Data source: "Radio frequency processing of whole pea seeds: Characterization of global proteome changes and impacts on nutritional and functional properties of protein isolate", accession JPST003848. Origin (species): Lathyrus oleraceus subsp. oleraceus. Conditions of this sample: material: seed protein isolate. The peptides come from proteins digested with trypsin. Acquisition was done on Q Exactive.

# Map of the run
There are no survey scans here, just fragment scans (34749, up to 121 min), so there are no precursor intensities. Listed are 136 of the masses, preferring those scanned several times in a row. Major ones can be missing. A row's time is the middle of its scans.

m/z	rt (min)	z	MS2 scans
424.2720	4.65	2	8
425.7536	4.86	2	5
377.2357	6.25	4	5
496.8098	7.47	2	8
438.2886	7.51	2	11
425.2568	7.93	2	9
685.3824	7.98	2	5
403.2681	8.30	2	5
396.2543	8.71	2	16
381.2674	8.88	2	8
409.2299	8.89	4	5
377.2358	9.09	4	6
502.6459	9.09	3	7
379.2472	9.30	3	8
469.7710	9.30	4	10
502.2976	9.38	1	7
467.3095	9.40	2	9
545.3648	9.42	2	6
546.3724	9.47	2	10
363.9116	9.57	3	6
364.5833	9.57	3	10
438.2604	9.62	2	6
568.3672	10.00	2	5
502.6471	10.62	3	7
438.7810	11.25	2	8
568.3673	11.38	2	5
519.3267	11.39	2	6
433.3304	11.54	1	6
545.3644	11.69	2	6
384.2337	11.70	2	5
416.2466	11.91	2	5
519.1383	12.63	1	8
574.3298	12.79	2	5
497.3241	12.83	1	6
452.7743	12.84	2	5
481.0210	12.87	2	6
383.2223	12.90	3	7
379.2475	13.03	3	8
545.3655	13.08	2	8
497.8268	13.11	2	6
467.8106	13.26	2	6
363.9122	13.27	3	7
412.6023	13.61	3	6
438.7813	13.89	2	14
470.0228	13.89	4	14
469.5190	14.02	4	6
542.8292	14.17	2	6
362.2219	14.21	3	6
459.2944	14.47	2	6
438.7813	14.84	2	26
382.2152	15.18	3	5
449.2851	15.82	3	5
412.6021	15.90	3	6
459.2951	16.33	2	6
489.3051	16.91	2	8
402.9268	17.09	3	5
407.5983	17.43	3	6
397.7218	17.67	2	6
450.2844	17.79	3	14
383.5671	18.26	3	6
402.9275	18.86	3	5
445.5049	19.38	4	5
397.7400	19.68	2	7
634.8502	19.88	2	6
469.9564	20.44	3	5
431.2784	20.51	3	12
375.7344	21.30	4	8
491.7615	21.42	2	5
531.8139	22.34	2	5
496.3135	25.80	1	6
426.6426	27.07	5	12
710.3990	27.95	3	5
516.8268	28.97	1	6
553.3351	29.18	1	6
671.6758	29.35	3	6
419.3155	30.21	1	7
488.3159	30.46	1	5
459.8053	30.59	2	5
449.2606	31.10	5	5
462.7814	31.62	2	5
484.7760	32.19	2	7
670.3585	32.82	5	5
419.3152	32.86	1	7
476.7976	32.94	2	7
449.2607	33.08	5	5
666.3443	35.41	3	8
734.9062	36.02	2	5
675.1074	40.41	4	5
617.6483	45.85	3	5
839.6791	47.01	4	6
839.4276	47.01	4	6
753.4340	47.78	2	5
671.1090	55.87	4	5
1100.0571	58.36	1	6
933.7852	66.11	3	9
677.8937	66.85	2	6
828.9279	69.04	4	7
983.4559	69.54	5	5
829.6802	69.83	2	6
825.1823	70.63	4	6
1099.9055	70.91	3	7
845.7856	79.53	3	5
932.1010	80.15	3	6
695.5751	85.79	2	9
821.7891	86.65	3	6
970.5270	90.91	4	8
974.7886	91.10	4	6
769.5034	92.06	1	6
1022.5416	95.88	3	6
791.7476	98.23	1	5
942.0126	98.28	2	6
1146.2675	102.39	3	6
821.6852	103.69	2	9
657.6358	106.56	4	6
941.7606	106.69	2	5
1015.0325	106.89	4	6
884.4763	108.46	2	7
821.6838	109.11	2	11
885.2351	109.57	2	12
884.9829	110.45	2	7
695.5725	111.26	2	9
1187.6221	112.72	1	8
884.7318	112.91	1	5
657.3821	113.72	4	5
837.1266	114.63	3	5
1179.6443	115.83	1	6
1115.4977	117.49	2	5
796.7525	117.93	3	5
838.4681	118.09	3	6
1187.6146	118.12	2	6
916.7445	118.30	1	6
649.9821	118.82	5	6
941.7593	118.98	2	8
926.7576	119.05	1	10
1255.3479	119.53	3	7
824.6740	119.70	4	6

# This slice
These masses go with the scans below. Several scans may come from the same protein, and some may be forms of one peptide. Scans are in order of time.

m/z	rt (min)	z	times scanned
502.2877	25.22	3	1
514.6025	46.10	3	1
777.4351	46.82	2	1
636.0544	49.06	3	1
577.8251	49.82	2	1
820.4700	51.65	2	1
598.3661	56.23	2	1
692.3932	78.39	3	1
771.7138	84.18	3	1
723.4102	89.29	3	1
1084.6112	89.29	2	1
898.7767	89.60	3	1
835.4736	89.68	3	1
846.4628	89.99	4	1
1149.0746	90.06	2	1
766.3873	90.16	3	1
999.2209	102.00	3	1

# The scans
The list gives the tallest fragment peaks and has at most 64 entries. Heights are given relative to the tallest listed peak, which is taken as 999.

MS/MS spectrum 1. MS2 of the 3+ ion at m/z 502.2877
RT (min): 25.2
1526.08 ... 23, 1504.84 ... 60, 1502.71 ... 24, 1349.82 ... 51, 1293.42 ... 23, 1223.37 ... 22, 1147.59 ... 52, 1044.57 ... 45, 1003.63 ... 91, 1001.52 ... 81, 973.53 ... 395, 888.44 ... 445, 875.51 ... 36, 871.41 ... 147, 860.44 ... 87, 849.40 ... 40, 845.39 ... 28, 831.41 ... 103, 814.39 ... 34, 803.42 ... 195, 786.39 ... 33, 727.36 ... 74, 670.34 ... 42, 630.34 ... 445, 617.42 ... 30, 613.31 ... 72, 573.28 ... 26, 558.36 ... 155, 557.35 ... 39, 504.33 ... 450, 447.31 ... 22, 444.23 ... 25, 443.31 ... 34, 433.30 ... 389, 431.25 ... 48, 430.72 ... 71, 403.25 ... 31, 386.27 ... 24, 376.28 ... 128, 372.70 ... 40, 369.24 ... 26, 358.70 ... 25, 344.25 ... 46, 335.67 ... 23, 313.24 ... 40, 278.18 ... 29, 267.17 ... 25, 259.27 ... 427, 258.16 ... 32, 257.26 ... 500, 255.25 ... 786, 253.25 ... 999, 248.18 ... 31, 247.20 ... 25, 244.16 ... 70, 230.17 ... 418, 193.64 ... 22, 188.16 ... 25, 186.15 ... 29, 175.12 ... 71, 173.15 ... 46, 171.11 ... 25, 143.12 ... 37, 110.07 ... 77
Suggested sequence: [TMT6plex]-REDGGSGLAGK[TMT6plex] [0.99]
Protein: asparagine--tRNA ligase (KIW84_070547, A0A9D4VGH7)
Fragment assignments:
b1²⁺ 193.64
whole tag 230.17
b2²⁺ 258.16
b4-NH3²⁺ 335.67
b5²⁺ 372.70
y1 376.28
b1 386.27
y2 433.30
y3 504.33
b3-NH3 613.31
y4 617.42
b3 630.34
b4-NH3 670.34
b5-NH3 727.36
a6 803.42
b6-NH3 814.39
b6 831.41
a7 860.44
b7-NH3 871.41
y8 875.51
b7 888.44
y9-NH3 973.53
b8 1001.52
precursor 1504.84

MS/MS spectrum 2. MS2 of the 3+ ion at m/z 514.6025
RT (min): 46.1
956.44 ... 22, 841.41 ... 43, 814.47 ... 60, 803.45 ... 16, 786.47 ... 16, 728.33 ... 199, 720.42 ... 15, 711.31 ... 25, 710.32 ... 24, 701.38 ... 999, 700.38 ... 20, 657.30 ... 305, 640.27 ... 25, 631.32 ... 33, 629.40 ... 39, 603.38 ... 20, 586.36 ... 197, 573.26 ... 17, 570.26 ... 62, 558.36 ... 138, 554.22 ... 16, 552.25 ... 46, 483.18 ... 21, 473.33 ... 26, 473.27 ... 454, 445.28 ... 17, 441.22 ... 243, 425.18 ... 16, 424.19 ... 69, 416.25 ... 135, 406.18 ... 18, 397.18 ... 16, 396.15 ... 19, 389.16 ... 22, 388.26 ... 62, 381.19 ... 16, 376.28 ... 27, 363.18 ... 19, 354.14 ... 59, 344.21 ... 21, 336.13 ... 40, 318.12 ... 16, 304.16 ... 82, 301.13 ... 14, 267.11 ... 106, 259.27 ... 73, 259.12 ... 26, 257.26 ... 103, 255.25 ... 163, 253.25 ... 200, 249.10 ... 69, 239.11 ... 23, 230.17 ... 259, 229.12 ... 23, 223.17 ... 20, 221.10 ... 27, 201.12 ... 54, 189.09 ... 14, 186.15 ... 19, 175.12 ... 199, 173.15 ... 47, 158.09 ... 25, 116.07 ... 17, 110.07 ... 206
Suggested sequence: [TMT6plex]-WGIDLASEHER [0.99]
Protein: asparagine--tRNA ligase (KIW84_070547, A0A9D4VGH7)
Fragment assignments:
H immonium 110.07
y1-NH3 158.09
y1 175.12
ID-CO internal 201.12
ID internal 229.12
whole tag 230.17
EH-CO internal 239.11
EH-H2O internal 249.10
EH internal 267.11
y2 304.16
SEH-H2O internal 336.13
SEH internal 354.14
a1 388.26
EHE internal 396.15
b1 416.25
y3-NH3 424.19
ASEH internal 425.18
y3 441.22
a2 445.28
b2 473.27
SEHE internal 483.18
y4-H2O 552.25
a3 558.36
y4 570.26
b3 586.36
y5-NH3 640.27
y5 657.30
b4 701.38
y6-H2O 710.32
y6-NH3 711.31
y6 728.33
a5 786.47
b5 814.47
y7 841.41
y8 956.44

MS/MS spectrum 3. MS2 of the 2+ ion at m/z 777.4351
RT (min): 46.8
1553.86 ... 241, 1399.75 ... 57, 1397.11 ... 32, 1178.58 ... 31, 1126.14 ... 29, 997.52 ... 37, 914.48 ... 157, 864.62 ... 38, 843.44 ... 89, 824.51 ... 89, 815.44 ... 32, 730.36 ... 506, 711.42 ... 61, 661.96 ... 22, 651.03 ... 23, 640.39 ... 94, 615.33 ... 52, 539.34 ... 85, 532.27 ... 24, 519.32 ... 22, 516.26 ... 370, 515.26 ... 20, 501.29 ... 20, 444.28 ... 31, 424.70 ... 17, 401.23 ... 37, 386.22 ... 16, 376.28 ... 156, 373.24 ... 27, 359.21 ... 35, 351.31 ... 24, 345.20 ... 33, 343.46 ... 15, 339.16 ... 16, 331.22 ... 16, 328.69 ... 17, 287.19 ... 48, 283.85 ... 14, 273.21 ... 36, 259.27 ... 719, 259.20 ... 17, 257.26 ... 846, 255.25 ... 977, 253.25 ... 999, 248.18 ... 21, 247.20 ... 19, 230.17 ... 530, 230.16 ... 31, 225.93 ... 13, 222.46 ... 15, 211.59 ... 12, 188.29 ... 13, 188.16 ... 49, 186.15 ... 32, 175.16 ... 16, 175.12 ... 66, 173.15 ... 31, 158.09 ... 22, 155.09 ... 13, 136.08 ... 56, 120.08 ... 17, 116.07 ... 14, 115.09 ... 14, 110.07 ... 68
Suggested sequence: [TMT6plex]-GNDVDLATYK[TMT6plex] [0.99]
Protein: Glutathione peroxidase (KIW84_070886, A0A9D4VI11)
Fragment assignments:
Y immonium 136.08
whole tag 230.17
a1 259.20
b1 287.19
a2 373.24
y1 376.28
b2 401.23
b3 516.26
y2 539.34
b4 615.33
y3 640.39
y4 711.42
b5 730.36
a6 815.44
y5 824.51
b6 843.44
b7 914.48
b8-H2O 997.52
b9 1178.58
precursor 1553.86

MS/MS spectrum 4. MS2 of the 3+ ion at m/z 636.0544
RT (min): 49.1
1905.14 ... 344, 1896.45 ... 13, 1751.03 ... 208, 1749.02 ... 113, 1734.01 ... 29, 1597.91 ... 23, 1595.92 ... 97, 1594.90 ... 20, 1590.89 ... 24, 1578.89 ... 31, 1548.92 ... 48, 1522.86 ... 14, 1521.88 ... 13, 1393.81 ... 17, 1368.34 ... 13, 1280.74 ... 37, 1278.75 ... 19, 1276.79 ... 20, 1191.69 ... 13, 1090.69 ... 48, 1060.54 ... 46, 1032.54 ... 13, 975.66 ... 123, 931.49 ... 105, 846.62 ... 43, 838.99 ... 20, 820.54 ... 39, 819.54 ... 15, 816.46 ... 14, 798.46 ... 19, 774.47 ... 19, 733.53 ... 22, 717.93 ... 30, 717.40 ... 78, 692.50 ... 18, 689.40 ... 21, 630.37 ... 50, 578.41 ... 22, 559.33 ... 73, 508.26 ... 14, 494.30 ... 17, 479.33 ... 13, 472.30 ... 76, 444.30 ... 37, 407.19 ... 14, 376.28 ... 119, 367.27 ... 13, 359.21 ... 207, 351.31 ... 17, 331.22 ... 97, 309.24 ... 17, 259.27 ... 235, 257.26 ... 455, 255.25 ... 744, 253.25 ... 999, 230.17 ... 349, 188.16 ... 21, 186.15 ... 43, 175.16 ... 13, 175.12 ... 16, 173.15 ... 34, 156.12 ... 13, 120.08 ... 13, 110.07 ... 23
Suggested sequence: [TMT6plex]-EISASVDELK[TMT6plex]K[TMT6plex] [0.99]
Protein: asparagine--tRNA ligase (KIW84_070547, A0A9D4VGH7)
Fragment assignments:
whole tag 230.17
a1 331.22
b1 359.21
y2²⁺ 367.27
y1 376.28
a2 444.30
b2 472.30
y4-H2O²⁺ 479.33
b3 559.33
b4 630.37
a5 689.40
b5 717.40
y9²⁺ 717.93
y2 733.53
y10²⁺ 774.47
b6-H2O 798.46
b6 816.46
y3 846.62
b7 931.49
y4 975.66
a8 1032.54
b8 1060.54
y5 1090.69
y7 1276.79

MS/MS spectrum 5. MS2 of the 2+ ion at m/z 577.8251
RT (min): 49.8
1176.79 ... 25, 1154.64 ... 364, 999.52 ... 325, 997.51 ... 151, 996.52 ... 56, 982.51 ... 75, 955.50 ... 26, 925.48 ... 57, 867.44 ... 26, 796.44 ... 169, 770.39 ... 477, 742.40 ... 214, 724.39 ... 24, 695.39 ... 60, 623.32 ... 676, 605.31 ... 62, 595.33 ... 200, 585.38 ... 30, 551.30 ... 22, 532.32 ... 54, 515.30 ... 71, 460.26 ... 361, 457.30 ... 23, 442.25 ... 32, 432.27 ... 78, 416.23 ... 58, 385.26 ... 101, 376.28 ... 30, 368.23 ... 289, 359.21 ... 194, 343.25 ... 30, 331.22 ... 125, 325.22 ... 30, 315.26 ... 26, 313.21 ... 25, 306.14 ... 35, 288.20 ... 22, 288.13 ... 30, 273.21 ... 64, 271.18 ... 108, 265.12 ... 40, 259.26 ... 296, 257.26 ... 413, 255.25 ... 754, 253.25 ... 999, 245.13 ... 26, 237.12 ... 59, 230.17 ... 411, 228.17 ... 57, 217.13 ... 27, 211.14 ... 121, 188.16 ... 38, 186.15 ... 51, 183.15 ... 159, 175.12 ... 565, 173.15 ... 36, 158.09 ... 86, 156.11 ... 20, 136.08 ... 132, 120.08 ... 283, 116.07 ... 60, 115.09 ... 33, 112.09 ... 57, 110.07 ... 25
Suggested sequence: [TMT6plex]-ETYFPLR [0.99]
Protein: 60S ribosomal protein L35 (KIW84_066393, A0A9D4WFN0)
Fragment assignments:
R-NH3 immonium 112.09
F immonium 120.08
Y immonium 136.08
y1-NH3 158.09
y1 175.12
PL-CO internal 183.15
PL internal 211.14
FP-CO internal 217.13
whole tag 230.17
TY-CO internal 237.12
FP internal 245.13
TY internal 265.12
y2-NH3 271.18
y2 288.20
a1 331.22
b1 359.21
y3-NH3 368.23
y3 385.26
a2 432.27
b2-H2O 442.25
b2 460.26
y4-NH3 515.30
y4 532.32
a3 595.33
b3-H2O 605.31
b3 623.32
y5 695.39
a4 742.40
b4 770.39
y6 796.44
b5 867.44
precursor 1154.64

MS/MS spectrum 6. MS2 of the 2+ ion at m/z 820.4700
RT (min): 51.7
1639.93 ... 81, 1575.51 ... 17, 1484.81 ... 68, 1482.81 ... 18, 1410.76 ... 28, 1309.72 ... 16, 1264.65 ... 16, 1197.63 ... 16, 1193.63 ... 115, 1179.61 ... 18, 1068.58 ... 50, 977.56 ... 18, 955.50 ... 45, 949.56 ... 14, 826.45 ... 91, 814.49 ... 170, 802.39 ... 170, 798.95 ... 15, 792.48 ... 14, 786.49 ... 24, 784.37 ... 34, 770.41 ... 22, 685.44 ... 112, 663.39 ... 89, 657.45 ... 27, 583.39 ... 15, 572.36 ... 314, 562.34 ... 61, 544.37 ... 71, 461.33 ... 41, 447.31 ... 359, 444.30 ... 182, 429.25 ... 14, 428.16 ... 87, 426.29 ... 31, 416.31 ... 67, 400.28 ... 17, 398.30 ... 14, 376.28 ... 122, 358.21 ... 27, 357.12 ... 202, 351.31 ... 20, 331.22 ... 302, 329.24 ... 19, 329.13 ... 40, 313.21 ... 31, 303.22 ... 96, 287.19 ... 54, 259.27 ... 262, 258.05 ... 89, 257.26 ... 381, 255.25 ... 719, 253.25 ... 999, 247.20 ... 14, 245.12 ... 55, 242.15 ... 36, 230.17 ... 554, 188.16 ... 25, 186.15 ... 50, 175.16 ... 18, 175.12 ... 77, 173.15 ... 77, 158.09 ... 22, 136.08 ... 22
Suggested sequence: [TMT6plex]-TIQLEYTDAK[TMT6plex] [0.99]
Protein: PCI domain-containing protein (KIW84_060041, A0A9D4W097)
Fragment assignments:
Y immonium 136.08
whole tag 230.17
a1 303.22
b1 331.22
y1 376.28
a2 416.31
b2-H2O 426.29
b2 444.30
y2 447.31
a3 544.37
y3 562.34
b3 572.36
a4 657.45
y4 663.39
b4 685.44
a5 786.49
b5 814.49
y5 826.45
a6 949.56
y6 955.50
b6 977.56
y7 1068.58
y8-NH3 1179.61
b8 1193.63
b9 1264.65
y9 1309.72
precursor 1639.93

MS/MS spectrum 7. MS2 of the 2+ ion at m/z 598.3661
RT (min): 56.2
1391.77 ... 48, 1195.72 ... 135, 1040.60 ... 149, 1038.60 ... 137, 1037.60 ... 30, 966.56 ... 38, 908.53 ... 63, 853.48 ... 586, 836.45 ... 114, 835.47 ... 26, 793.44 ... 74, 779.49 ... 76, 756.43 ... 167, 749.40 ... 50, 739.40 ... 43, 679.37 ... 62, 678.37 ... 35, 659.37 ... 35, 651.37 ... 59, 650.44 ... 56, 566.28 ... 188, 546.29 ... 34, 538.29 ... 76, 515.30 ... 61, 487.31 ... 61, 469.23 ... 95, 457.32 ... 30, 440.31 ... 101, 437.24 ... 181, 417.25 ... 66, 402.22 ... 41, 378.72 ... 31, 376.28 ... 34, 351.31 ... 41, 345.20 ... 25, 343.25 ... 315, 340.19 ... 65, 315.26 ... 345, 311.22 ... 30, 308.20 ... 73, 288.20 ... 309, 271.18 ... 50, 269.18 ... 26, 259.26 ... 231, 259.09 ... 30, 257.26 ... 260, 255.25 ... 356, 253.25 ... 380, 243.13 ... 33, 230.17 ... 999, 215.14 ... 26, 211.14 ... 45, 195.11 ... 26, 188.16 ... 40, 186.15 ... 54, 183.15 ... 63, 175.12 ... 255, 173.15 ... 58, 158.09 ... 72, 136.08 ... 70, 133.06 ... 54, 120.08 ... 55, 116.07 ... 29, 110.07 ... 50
Suggested sequence: [TMT6plex]-LPPLEEIR [0.99]
Protein: DUF2470 domain-containing protein (KIW84_032982, A0A9D5AXE0)
Fragment assignments:
y1-NH3 158.09
y1 175.12
whole tag 230.17
y2-NH3 271.18
y2 288.20
PPL internal 308.20
a1 315.26
PLE internal 340.19
b1 343.25
y6²⁺ 378.72
y3 417.25
PPLE internal 437.24
b2 440.31
PLEE internal 469.23
y4 546.29
PPLEE internal 566.28
b4 650.44
y5 659.37
PPLEEI internal 679.37
y6-NH3 739.40
y6 756.43
b5 779.49
y7-H2O 835.47
y7-NH3 836.45
y7 853.48
b6 908.53
precursor 1195.72

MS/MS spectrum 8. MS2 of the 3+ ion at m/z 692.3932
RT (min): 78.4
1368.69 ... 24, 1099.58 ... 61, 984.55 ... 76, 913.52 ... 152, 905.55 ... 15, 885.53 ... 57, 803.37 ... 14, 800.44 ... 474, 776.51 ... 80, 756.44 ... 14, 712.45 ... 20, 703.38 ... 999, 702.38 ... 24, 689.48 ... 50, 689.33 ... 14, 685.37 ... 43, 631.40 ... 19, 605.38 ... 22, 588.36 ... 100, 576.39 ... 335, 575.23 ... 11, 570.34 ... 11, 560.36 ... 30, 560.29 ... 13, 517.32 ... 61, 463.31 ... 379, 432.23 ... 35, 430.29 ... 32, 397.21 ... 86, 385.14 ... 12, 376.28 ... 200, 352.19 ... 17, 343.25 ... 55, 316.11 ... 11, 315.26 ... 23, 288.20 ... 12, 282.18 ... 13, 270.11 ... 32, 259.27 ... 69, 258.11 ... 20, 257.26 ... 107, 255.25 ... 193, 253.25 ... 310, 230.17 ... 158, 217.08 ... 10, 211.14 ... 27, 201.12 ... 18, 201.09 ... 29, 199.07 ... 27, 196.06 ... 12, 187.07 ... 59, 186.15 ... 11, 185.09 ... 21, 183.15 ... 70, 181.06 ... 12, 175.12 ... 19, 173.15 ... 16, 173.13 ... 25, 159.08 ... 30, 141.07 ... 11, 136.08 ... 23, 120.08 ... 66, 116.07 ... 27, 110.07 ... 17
Suggested sequence: [TMT6plex]-LSSADPIADAESIISK[TMT6plex] [0.99]
Protein: PCI domain-containing protein (KIW84_060041, A0A9D4W097)
Fragment assignments:
SA-H2O internal 141.07
SA internal 159.08
SI-CO internal 173.13
PI-CO internal 183.15
AD internal 187.07
ES-H2O internal 199.07
AE internal 201.09
SI internal 201.12
PI internal 211.14
ES internal 217.08
whole tag 230.17
ADA internal 258.11
PIA internal 282.18
a1 315.26
DAE internal 316.11
b1 343.25
y1 376.28
ADPI internal 397.21
b2 430.29
y2 463.31
b3 517.32
a4 560.36
b4-H2O 570.34
y3 576.39
b4 588.36
b5-H2O 685.37
y4 689.48
b5 703.38
y5 776.51
b6 800.44
a7 885.53
y6 905.55
b7 913.52
b8 984.55
b9 1099.58
b12-H2O 1368.69

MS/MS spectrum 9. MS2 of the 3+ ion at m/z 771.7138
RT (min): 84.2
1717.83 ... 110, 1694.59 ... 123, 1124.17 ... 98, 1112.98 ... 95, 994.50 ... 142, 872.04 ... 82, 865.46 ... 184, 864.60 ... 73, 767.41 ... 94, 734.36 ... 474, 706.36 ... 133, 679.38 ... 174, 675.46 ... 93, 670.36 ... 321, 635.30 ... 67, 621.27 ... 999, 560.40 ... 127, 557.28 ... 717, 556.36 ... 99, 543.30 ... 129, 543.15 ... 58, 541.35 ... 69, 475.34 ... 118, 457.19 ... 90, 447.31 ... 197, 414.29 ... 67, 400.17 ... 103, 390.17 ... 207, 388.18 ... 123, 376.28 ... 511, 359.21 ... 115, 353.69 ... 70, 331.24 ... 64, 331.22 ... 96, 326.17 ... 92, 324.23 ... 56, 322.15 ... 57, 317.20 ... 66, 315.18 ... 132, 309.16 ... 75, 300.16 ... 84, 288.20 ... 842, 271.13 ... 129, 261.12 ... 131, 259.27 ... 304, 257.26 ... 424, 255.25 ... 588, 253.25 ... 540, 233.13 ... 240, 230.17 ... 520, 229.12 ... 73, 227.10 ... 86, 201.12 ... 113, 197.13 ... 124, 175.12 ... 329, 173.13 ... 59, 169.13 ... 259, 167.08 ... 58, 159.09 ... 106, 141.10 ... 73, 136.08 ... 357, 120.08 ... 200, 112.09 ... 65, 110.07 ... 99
Suggested sequence: [TMT6plex]-EM[Oxidation]DLPVEPYEWYLDLR [0.99]
Protein: asparagine--tRNA ligase (KIW84_070547, A0A9D4VGH7)
Fragment assignments:
R-NH3 immonium 112.09
Y immonium 136.08
W immonium 159.09
y1 175.12
whole tag 230.17
y2 288.20
DLP internal 326.17
a1 331.22
b1 359.21
EPY internal 390.17
b3-CH4SO 557.28
b3 621.27
b4-CH4SO 670.36
y5 679.38
a4 706.36
b4 734.36
b5-CH4SO 767.41
y6 865.46
y7 994.50

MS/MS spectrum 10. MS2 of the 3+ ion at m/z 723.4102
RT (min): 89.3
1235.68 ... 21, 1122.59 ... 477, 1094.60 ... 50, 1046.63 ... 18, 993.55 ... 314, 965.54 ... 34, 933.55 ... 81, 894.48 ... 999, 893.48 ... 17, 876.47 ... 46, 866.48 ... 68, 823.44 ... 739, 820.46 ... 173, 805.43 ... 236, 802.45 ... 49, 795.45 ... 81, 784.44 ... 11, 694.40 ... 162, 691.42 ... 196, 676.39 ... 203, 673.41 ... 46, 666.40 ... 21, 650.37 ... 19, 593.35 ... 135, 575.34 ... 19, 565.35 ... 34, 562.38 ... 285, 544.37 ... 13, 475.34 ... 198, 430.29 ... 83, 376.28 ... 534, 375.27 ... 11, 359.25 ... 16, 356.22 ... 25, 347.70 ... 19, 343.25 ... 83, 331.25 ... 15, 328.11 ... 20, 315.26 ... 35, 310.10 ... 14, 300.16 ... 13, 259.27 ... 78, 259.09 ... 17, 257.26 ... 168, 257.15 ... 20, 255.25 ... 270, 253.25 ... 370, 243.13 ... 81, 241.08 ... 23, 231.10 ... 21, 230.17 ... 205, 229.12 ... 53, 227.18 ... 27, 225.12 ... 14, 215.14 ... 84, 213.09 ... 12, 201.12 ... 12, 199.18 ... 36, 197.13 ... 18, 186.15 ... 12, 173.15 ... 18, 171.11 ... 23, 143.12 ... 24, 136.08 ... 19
Suggested sequence: [TMT6plex]-LSYTEAVEILEESVK[TMT6plex] [0.99]
Protein: asparagine--tRNA ligase (KIW84_070547, A0A9D4VGH7)
Fragment assignments:
Y immonium 136.08
AV-CO internal 143.12
AV internal 171.11
IL-CO internal 199.18
VE-CO internal 201.12
TE-H2O internal 213.09
EI-CO internal 215.14
EI-H2O internal 225.12
IL internal 227.18
VE internal 229.12
whole tag 230.17
TE internal 231.10
EE-H2O internal 241.08
EI internal 243.13
EE internal 259.09
EAV internal 300.16
a1 315.26
b1 343.25
EIL internal 356.22
y1-NH3 359.25
y1 376.28
b2 430.29
y2 475.34
y3-H2O 544.37
y3 562.38
a3 565.35
b3-H2O 575.34
b3 593.35
a4 666.40
y4-H2O 673.41
b4-H2O 676.39
y4 691.42
b4 694.40
a5 795.45
y5-H2O 802.45
b5-H2O 805.43
y5 820.46
b5 823.44
a6 866.48
b6-H2O 876.47
b6 894.48
y6 933.55
a7 965.54
b7 993.55
y7 1046.63
a8 1094.60
b8 1122.59
b9 1235.68

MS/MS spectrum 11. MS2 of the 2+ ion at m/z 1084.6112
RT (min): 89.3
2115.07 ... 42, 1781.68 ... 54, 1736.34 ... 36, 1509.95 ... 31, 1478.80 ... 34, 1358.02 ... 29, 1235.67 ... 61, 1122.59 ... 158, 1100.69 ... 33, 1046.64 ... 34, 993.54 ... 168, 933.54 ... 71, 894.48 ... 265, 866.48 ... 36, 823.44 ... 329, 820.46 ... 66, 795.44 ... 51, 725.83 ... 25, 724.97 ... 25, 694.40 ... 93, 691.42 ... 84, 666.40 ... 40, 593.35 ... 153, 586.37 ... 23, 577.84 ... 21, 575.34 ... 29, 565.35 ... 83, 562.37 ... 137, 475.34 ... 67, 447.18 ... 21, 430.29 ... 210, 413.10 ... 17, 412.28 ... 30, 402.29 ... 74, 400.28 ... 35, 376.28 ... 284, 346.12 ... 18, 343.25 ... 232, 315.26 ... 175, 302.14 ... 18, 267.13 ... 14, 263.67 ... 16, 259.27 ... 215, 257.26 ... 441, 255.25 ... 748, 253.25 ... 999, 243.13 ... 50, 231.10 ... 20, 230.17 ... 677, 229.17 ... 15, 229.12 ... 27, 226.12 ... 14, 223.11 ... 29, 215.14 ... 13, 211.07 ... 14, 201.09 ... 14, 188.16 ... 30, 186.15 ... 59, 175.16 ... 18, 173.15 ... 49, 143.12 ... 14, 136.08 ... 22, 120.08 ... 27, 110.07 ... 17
Same neutral mass as scan 10, at another charge and at about the same time. Recurring here: that scan's b9, y1, y2, y3, y4, y5, y6 and y7.
Suggested sequence: [TMT6plex]-LSYTEAVEILEESVK[TMT6plex] [0.99]
Protein: asparagine--tRNA ligase (KIW84_070547, A0A9D4VGH7)
Fragment assignments:
Y immonium 136.08
EA internal 201.09
EI-CO internal 215.14
VE internal 229.12
whole tag 230.17
TE internal 231.10
EI internal 243.13
TEA internal 302.14
a1 315.26
b1 343.25
EES internal 346.12
y1 376.28
a2 402.29
b2-H2O 412.28
b2 430.29
y2 475.34
y3 562.37
a3 565.35
b3-H2O 575.34
b3 593.35
a4 666.40
y4 691.42
b4 694.40
a5 795.44
y5 820.46
b5 823.44
a6 866.48
b6 894.48
y6 933.54
b7 993.54
y7 1046.64
b8 1122.59
b9 1235.67

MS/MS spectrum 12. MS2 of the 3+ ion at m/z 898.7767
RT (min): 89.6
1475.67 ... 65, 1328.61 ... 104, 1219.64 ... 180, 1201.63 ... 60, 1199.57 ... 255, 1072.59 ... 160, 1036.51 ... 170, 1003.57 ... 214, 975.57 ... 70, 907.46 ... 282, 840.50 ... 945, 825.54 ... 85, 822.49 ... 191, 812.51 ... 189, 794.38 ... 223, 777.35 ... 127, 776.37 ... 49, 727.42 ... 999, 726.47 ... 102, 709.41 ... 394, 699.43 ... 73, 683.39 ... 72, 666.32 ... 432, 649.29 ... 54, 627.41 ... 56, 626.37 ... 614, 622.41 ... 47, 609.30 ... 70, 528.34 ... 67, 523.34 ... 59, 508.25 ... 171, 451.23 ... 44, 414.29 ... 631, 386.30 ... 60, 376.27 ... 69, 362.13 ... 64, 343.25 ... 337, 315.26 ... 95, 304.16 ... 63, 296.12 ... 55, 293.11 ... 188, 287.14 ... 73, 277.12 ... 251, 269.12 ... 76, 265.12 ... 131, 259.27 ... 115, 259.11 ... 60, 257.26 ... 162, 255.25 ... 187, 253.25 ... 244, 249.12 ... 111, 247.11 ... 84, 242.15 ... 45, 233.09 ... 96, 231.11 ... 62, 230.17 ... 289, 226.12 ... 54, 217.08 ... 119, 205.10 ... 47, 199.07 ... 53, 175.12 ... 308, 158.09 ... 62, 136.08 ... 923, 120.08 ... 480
Suggested sequence: [TMT6plex]-LAPDTLYSEFEYELQGTGFER [0.99]
Protein: Sucrose synthase 2 (SUS2, O24301)
Fragment assignments:
F immonium 120.08
Y immonium 136.08
y1-NH3 158.09
y1 175.12
DT-H2O internal 199.07
GF internal 205.10
DT internal 217.08
y3²⁺ 226.12
whole tag 230.17
LQ internal 242.15
EF-CO internal 249.12
EF-H2O internal 259.11
EY-CO internal 265.12
EF internal 277.12
y2-NH3 287.14
EY internal 293.11
y2 304.16
a1 315.26
b1 343.25
a2 386.30
b2 414.29
y3 451.23
y4 508.25
y5 609.30
b4 626.37
y6-NH3 649.29
y6 666.32
a5 699.43
b5-H2O 709.41
b5 727.42
y7-H2O 776.37
y7-NH3 777.35
y7 794.38
a6 812.51
b6-H2O 822.49
b6 840.50
y8 907.46
a7 975.57
b7 1003.57
y9 1036.51
b8-H2O 1072.59
y10 1199.57
b9-H2O 1201.63
b9 1219.64
y11 1328.61
y12 1475.67

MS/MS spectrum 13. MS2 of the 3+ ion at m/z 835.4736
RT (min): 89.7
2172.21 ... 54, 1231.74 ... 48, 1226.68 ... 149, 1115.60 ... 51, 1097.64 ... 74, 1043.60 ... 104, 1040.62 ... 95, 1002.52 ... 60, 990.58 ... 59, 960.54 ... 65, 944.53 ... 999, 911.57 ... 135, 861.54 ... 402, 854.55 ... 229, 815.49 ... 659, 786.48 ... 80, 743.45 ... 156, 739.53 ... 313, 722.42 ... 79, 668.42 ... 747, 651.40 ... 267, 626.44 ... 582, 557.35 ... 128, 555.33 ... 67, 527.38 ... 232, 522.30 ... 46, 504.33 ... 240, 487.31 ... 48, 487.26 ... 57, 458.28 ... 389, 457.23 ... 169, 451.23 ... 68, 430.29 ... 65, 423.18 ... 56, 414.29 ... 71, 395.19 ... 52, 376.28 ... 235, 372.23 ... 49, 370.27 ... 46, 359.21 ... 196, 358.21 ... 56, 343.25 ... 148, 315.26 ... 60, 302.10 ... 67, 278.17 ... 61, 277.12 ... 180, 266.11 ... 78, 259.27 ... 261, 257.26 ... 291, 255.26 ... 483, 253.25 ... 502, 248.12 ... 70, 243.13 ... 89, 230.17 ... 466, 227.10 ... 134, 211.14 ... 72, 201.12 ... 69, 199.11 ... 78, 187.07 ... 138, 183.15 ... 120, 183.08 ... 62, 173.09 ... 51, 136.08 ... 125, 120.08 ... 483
Suggested sequence: [TMT6plex]-EVPLFEVEATAVEPIFQK[TMT6plex] [0.99]
Protein: DUF7906 domain-containing protein (KIW84_040843, A0A9D5AQQ6)
Fragment assignments:
F immonium 120.08
AT internal 173.09
PL-CO internal 183.15
EP-CO internal 199.11
PL internal 211.14
EP internal 227.10
whole tag 230.17
FE internal 277.12
PLF internal 358.21
b1 359.21
y1 376.28
a2 430.29
b2 458.28
PLFE internal 487.26
y2-NH3 487.31
y2 504.33
b3 555.33
y3 651.40
b4 668.42
b5 815.49
y5 861.54
b6 944.53
y6 990.58
b7 1043.60

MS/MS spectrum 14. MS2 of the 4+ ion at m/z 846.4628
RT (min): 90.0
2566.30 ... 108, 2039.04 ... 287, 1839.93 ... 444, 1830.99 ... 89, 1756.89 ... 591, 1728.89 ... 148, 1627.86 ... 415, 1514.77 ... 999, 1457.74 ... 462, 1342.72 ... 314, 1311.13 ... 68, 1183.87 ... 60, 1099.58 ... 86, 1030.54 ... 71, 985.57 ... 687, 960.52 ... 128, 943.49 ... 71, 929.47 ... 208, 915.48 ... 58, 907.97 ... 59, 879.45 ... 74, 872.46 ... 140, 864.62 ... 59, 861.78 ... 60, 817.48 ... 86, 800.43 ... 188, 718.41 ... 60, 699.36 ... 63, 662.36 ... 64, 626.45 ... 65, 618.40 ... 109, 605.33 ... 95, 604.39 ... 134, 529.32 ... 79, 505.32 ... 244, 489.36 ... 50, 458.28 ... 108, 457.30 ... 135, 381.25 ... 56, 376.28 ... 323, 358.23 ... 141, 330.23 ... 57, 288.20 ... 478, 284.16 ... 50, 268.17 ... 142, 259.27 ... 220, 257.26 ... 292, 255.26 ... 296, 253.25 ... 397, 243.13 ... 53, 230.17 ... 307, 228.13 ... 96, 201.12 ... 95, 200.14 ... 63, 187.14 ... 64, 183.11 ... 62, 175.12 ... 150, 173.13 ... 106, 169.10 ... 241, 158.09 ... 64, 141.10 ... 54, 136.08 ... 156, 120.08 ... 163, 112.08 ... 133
Suggested sequence: [TMT6plex]-QVATVDREVDDGIETISLNLPAVITTDLR [0.99]
Protein: Electron transfer flavoprotein subunit beta (KIW84_063717, A0A9D4WAS6)
Fragment assignments:
PA-CO internal 141.10
y1-NH3 158.09
PA internal 169.10
TV-CO internal 173.13
y1 175.12
TV-H2O internal 183.11
LN-CO internal 200.14
TV internal 201.12
LN internal 228.13
whole tag 230.17
IE internal 243.13
PAV internal 268.17
y2 288.20
a1 330.23
b1 358.23
LPAV internal 381.25
b2 457.30
y5 605.33
y6 718.41
y7 817.48
b15²⁺ 929.47
y9 985.57
b10 1342.72
b11 1457.74
b12 1514.77
b13 1627.86
a14 1728.89
b14 1756.89
b15-H2O 1839.93

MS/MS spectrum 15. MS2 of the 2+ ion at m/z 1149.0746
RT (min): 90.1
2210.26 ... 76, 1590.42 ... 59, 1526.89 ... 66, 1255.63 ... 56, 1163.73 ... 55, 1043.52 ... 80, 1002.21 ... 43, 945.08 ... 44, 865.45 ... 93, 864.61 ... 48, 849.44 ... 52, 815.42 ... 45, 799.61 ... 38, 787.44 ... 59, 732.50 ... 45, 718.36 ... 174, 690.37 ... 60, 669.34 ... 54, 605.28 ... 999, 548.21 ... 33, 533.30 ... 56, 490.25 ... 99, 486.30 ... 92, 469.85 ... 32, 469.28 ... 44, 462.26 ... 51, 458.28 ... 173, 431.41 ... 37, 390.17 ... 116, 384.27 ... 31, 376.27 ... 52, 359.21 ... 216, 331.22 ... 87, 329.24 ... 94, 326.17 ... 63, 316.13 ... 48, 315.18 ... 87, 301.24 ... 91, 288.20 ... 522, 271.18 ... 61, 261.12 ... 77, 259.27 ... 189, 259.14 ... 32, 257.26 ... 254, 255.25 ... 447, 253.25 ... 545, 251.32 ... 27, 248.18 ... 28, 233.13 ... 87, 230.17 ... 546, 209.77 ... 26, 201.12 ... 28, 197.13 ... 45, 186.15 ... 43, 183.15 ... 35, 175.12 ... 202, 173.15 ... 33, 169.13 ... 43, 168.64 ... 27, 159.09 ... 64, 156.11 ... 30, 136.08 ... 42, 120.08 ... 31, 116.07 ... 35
Compared with scan 9, this peptide measures about 15.98 Da lighter. Shared peaks include scan 9's b1, y1, y2 and y6. Moved by the same mass: scan 9's b3 to 605.28, b4 to 718.36.
Suggested sequence: [TMT6plex]-EMDLPVEPYEWYLDLR [0.99]
Protein: asparagine--tRNA ligase (KIW84_070547, A0A9D4VGH7)
Fragment assignments:
Y immonium 136.08
W immonium 159.09
y1 175.12
whole tag 230.17
y2-NH3 271.18
y2 288.20
DLP internal 326.17
a1 331.22
b1 359.21
EPY internal 390.17
a2 462.26
b2 490.25
b3 605.28
a4 690.37
b4 718.36
b5 815.42
y6 865.45
b7 1043.52

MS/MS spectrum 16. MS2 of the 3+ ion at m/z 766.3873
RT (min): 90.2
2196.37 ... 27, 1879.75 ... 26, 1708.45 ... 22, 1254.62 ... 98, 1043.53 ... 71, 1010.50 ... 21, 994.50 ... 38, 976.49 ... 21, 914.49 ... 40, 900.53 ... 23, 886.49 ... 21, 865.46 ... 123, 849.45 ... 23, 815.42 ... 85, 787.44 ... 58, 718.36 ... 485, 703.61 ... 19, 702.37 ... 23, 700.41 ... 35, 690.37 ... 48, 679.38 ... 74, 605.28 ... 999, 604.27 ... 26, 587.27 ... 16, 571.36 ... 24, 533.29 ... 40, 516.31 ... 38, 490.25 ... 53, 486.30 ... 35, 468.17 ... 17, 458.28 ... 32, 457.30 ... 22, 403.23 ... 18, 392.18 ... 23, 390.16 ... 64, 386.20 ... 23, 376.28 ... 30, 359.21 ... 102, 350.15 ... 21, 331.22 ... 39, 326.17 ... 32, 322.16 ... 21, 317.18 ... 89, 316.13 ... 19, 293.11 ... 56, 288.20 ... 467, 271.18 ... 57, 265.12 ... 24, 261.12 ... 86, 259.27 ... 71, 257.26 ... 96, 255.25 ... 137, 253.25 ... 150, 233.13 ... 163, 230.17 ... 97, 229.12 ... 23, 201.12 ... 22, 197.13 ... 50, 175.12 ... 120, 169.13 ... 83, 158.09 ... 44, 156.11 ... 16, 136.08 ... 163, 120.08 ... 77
The same neutral mass as scan 15, at another charge and at about the same time. Shared peaks include scan 15's b2, b3, b4, b5, b7, y1, y2 and y6.
Suggested sequence: [TMT6plex]-EMDLPVEPYEWYLDLR [0.99]
Protein: asparagine--tRNA ligase (KIW84_070547, A0A9D4VGH7)
Fragment assignments:
Y immonium 136.08
y1-NH3 158.09
PV-CO internal 169.13
y1 175.12
PV internal 197.13
DL-CO internal 201.12
DL internal 229.12
whole tag 230.17
PY-CO internal 233.13
PY internal 261.12
YE-CO internal 265.12
y2-NH3 271.18
y2 288.20
YE internal 293.11
EW internal 316.13
WY-CO internal 322.16
DLP internal 326.17
a1 331.22
WY internal 350.15
b1 359.21
y3-NH3 386.20
EPY internal 390.16
YLD internal 392.18
y3 403.23
b2 490.25
y4 516.31
b3-H2O 587.27
b3 605.28
y5 679.38
a4 690.37
b4 718.36
b5 815.42
y6 865.46
a6 886.49
b6 914.49
y7-H2O 976.49
y7 994.50
b7 1043.53
y9 1254.62

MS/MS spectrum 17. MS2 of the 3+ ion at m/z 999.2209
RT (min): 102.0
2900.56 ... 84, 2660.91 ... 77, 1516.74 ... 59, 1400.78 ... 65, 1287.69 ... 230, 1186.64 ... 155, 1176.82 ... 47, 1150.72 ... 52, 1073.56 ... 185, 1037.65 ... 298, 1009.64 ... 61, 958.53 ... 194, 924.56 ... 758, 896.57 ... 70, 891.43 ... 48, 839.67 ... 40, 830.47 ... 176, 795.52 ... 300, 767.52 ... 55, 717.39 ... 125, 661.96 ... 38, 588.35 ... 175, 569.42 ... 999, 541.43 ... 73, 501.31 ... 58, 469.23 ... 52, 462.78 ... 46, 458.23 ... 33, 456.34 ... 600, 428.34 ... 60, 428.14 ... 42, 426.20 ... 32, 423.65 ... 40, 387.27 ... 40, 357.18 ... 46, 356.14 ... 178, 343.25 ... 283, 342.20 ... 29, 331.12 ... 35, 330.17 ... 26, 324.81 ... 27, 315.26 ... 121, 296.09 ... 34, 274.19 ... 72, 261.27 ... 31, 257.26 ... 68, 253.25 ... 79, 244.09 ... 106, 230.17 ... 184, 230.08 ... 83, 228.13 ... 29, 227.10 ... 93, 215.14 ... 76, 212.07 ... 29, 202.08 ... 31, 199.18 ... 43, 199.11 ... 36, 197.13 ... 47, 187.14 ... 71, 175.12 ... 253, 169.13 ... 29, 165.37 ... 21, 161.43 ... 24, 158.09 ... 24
Suggested sequence: [TMT6plex]-IILPEELIDNDTLTLDQIESNIVR [0.99]
Protein: Chorismate synthase (KIW84_064972, A0A9D5A8Z2)
Fragment assignments:
y1-NH3 158.09
y1 175.12
TL-CO internal 187.14
TL-H2O internal 197.13
PE-CO internal 199.11
SN internal 202.08
TL internal 215.14
PE internal 227.10
NI internal 228.13
DN internal 230.08
whole tag 230.17
DQ internal 244.09
y2 274.19
a1 315.26
DTL internal 330.17
NDT internal 331.12
LID internal 342.20
b1 343.25
PEE internal 356.14
LDQ internal 357.18
y3 387.27
a2 428.34
b2 456.34
TLDQ internal 458.23
LPEE internal 469.23
y4 501.31
a3 541.43
b3 569.42
y5 588.35
y6 717.39
a5 767.52
b5 795.52
y7 830.47
a6 896.57
b6 924.56
y8 958.53
a7 1009.64
b7 1037.65
y9 1073.56
b8 1150.72
y10 1186.64
y11 1287.69
y12 1400.78

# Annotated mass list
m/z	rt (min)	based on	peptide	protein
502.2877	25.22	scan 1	[TMT6plex]-REDGGSGLAGK[TMT6plex]	asparagine--tRNA ligase (A0A9D4VGH7)
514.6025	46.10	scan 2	[TMT6plex]-WGIDLASEHER	asparagine--tRNA ligase (A0A9D4VGH7)
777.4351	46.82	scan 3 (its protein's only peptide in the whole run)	[TMT6plex]-GNDVDLATYK[TMT6plex]	Glutathione peroxidase (A0A9D4VI11) (rests on one peptide)
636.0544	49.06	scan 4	[TMT6plex]-EISASVDELK[TMT6plex]K[TMT6plex]	asparagine--tRNA ligase (A0A9D4VGH7)
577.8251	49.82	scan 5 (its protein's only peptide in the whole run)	[TMT6plex]-ETYFPLR	60S ribosomal protein L35 (A0A9D4WFN0) (rests on one peptide)
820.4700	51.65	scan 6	[TMT6plex]-TIQLEYTDAK[TMT6plex]	PCI domain-containing protein (A0A9D4W097)
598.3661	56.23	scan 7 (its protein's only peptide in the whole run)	[TMT6plex]-LPPLEEIR	DUF2470 domain-containing protein (A0A9D5AXE0) (rests on one peptide)
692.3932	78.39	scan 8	[TMT6plex]-LSSADPIADAESIISK[TMT6plex]	PCI domain-containing protein (A0A9D4W097)
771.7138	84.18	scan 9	[TMT6plex]-EM[Oxidation]DLPVEPYEWYLDLR	asparagine--tRNA ligase (A0A9D4VGH7)
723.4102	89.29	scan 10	[TMT6plex]-LSYTEAVEILEESVK[TMT6plex]	asparagine--tRNA ligase (A0A9D4VGH7)
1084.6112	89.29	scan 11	[TMT6plex]-LSYTEAVEILEESVK[TMT6plex]	asparagine--tRNA ligase (A0A9D4VGH7)
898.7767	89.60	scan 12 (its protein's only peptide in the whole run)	[TMT6plex]-LAPDTLYSEFEYELQGTGFER	SUS2 (rests on one peptide)
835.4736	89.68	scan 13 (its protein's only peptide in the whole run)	[TMT6plex]-EVPLFEVEATAVEPIFQK[TMT6plex]	DUF7906 domain-containing protein (A0A9D5AQQ6) (rests on one peptide)
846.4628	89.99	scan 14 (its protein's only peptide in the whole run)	[TMT6plex]-QVATVDREVDDGIETISLNLPAVITTDLR	Electron transfer flavoprotein subunit beta (A0A9D4WAS6) (rests on one peptide)
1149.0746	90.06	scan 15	[TMT6plex]-EMDLPVEPYEWYLDLR	asparagine--tRNA ligase (A0A9D4VGH7)
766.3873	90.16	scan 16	[TMT6plex]-EMDLPVEPYEWYLDLR	asparagine--tRNA ligase (A0A9D4VGH7)
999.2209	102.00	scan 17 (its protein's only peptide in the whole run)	[TMT6plex]-IILPEELIDNDTLTLDQIESNIVR	Chorismate synthase (A0A9D5A8Z2) (rests on one peptide)

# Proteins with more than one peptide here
- Scans 1, 2, 4, 9, 10, 11, 15 and 16: 5 peptides of asparagine--tRNA ligase (KIW84_070547, A0A9D4VGH7). These scans cover residues 40-50, 260-270, 411-425, 436-446 and 512-527 of its 569 residues.
- Scans 6 and 8: 2 peptides of PCI domain-containing protein (KIW84_060041, A0A9D4W097). These scans cover residues 253-262 and 383-398 of its 491 residues.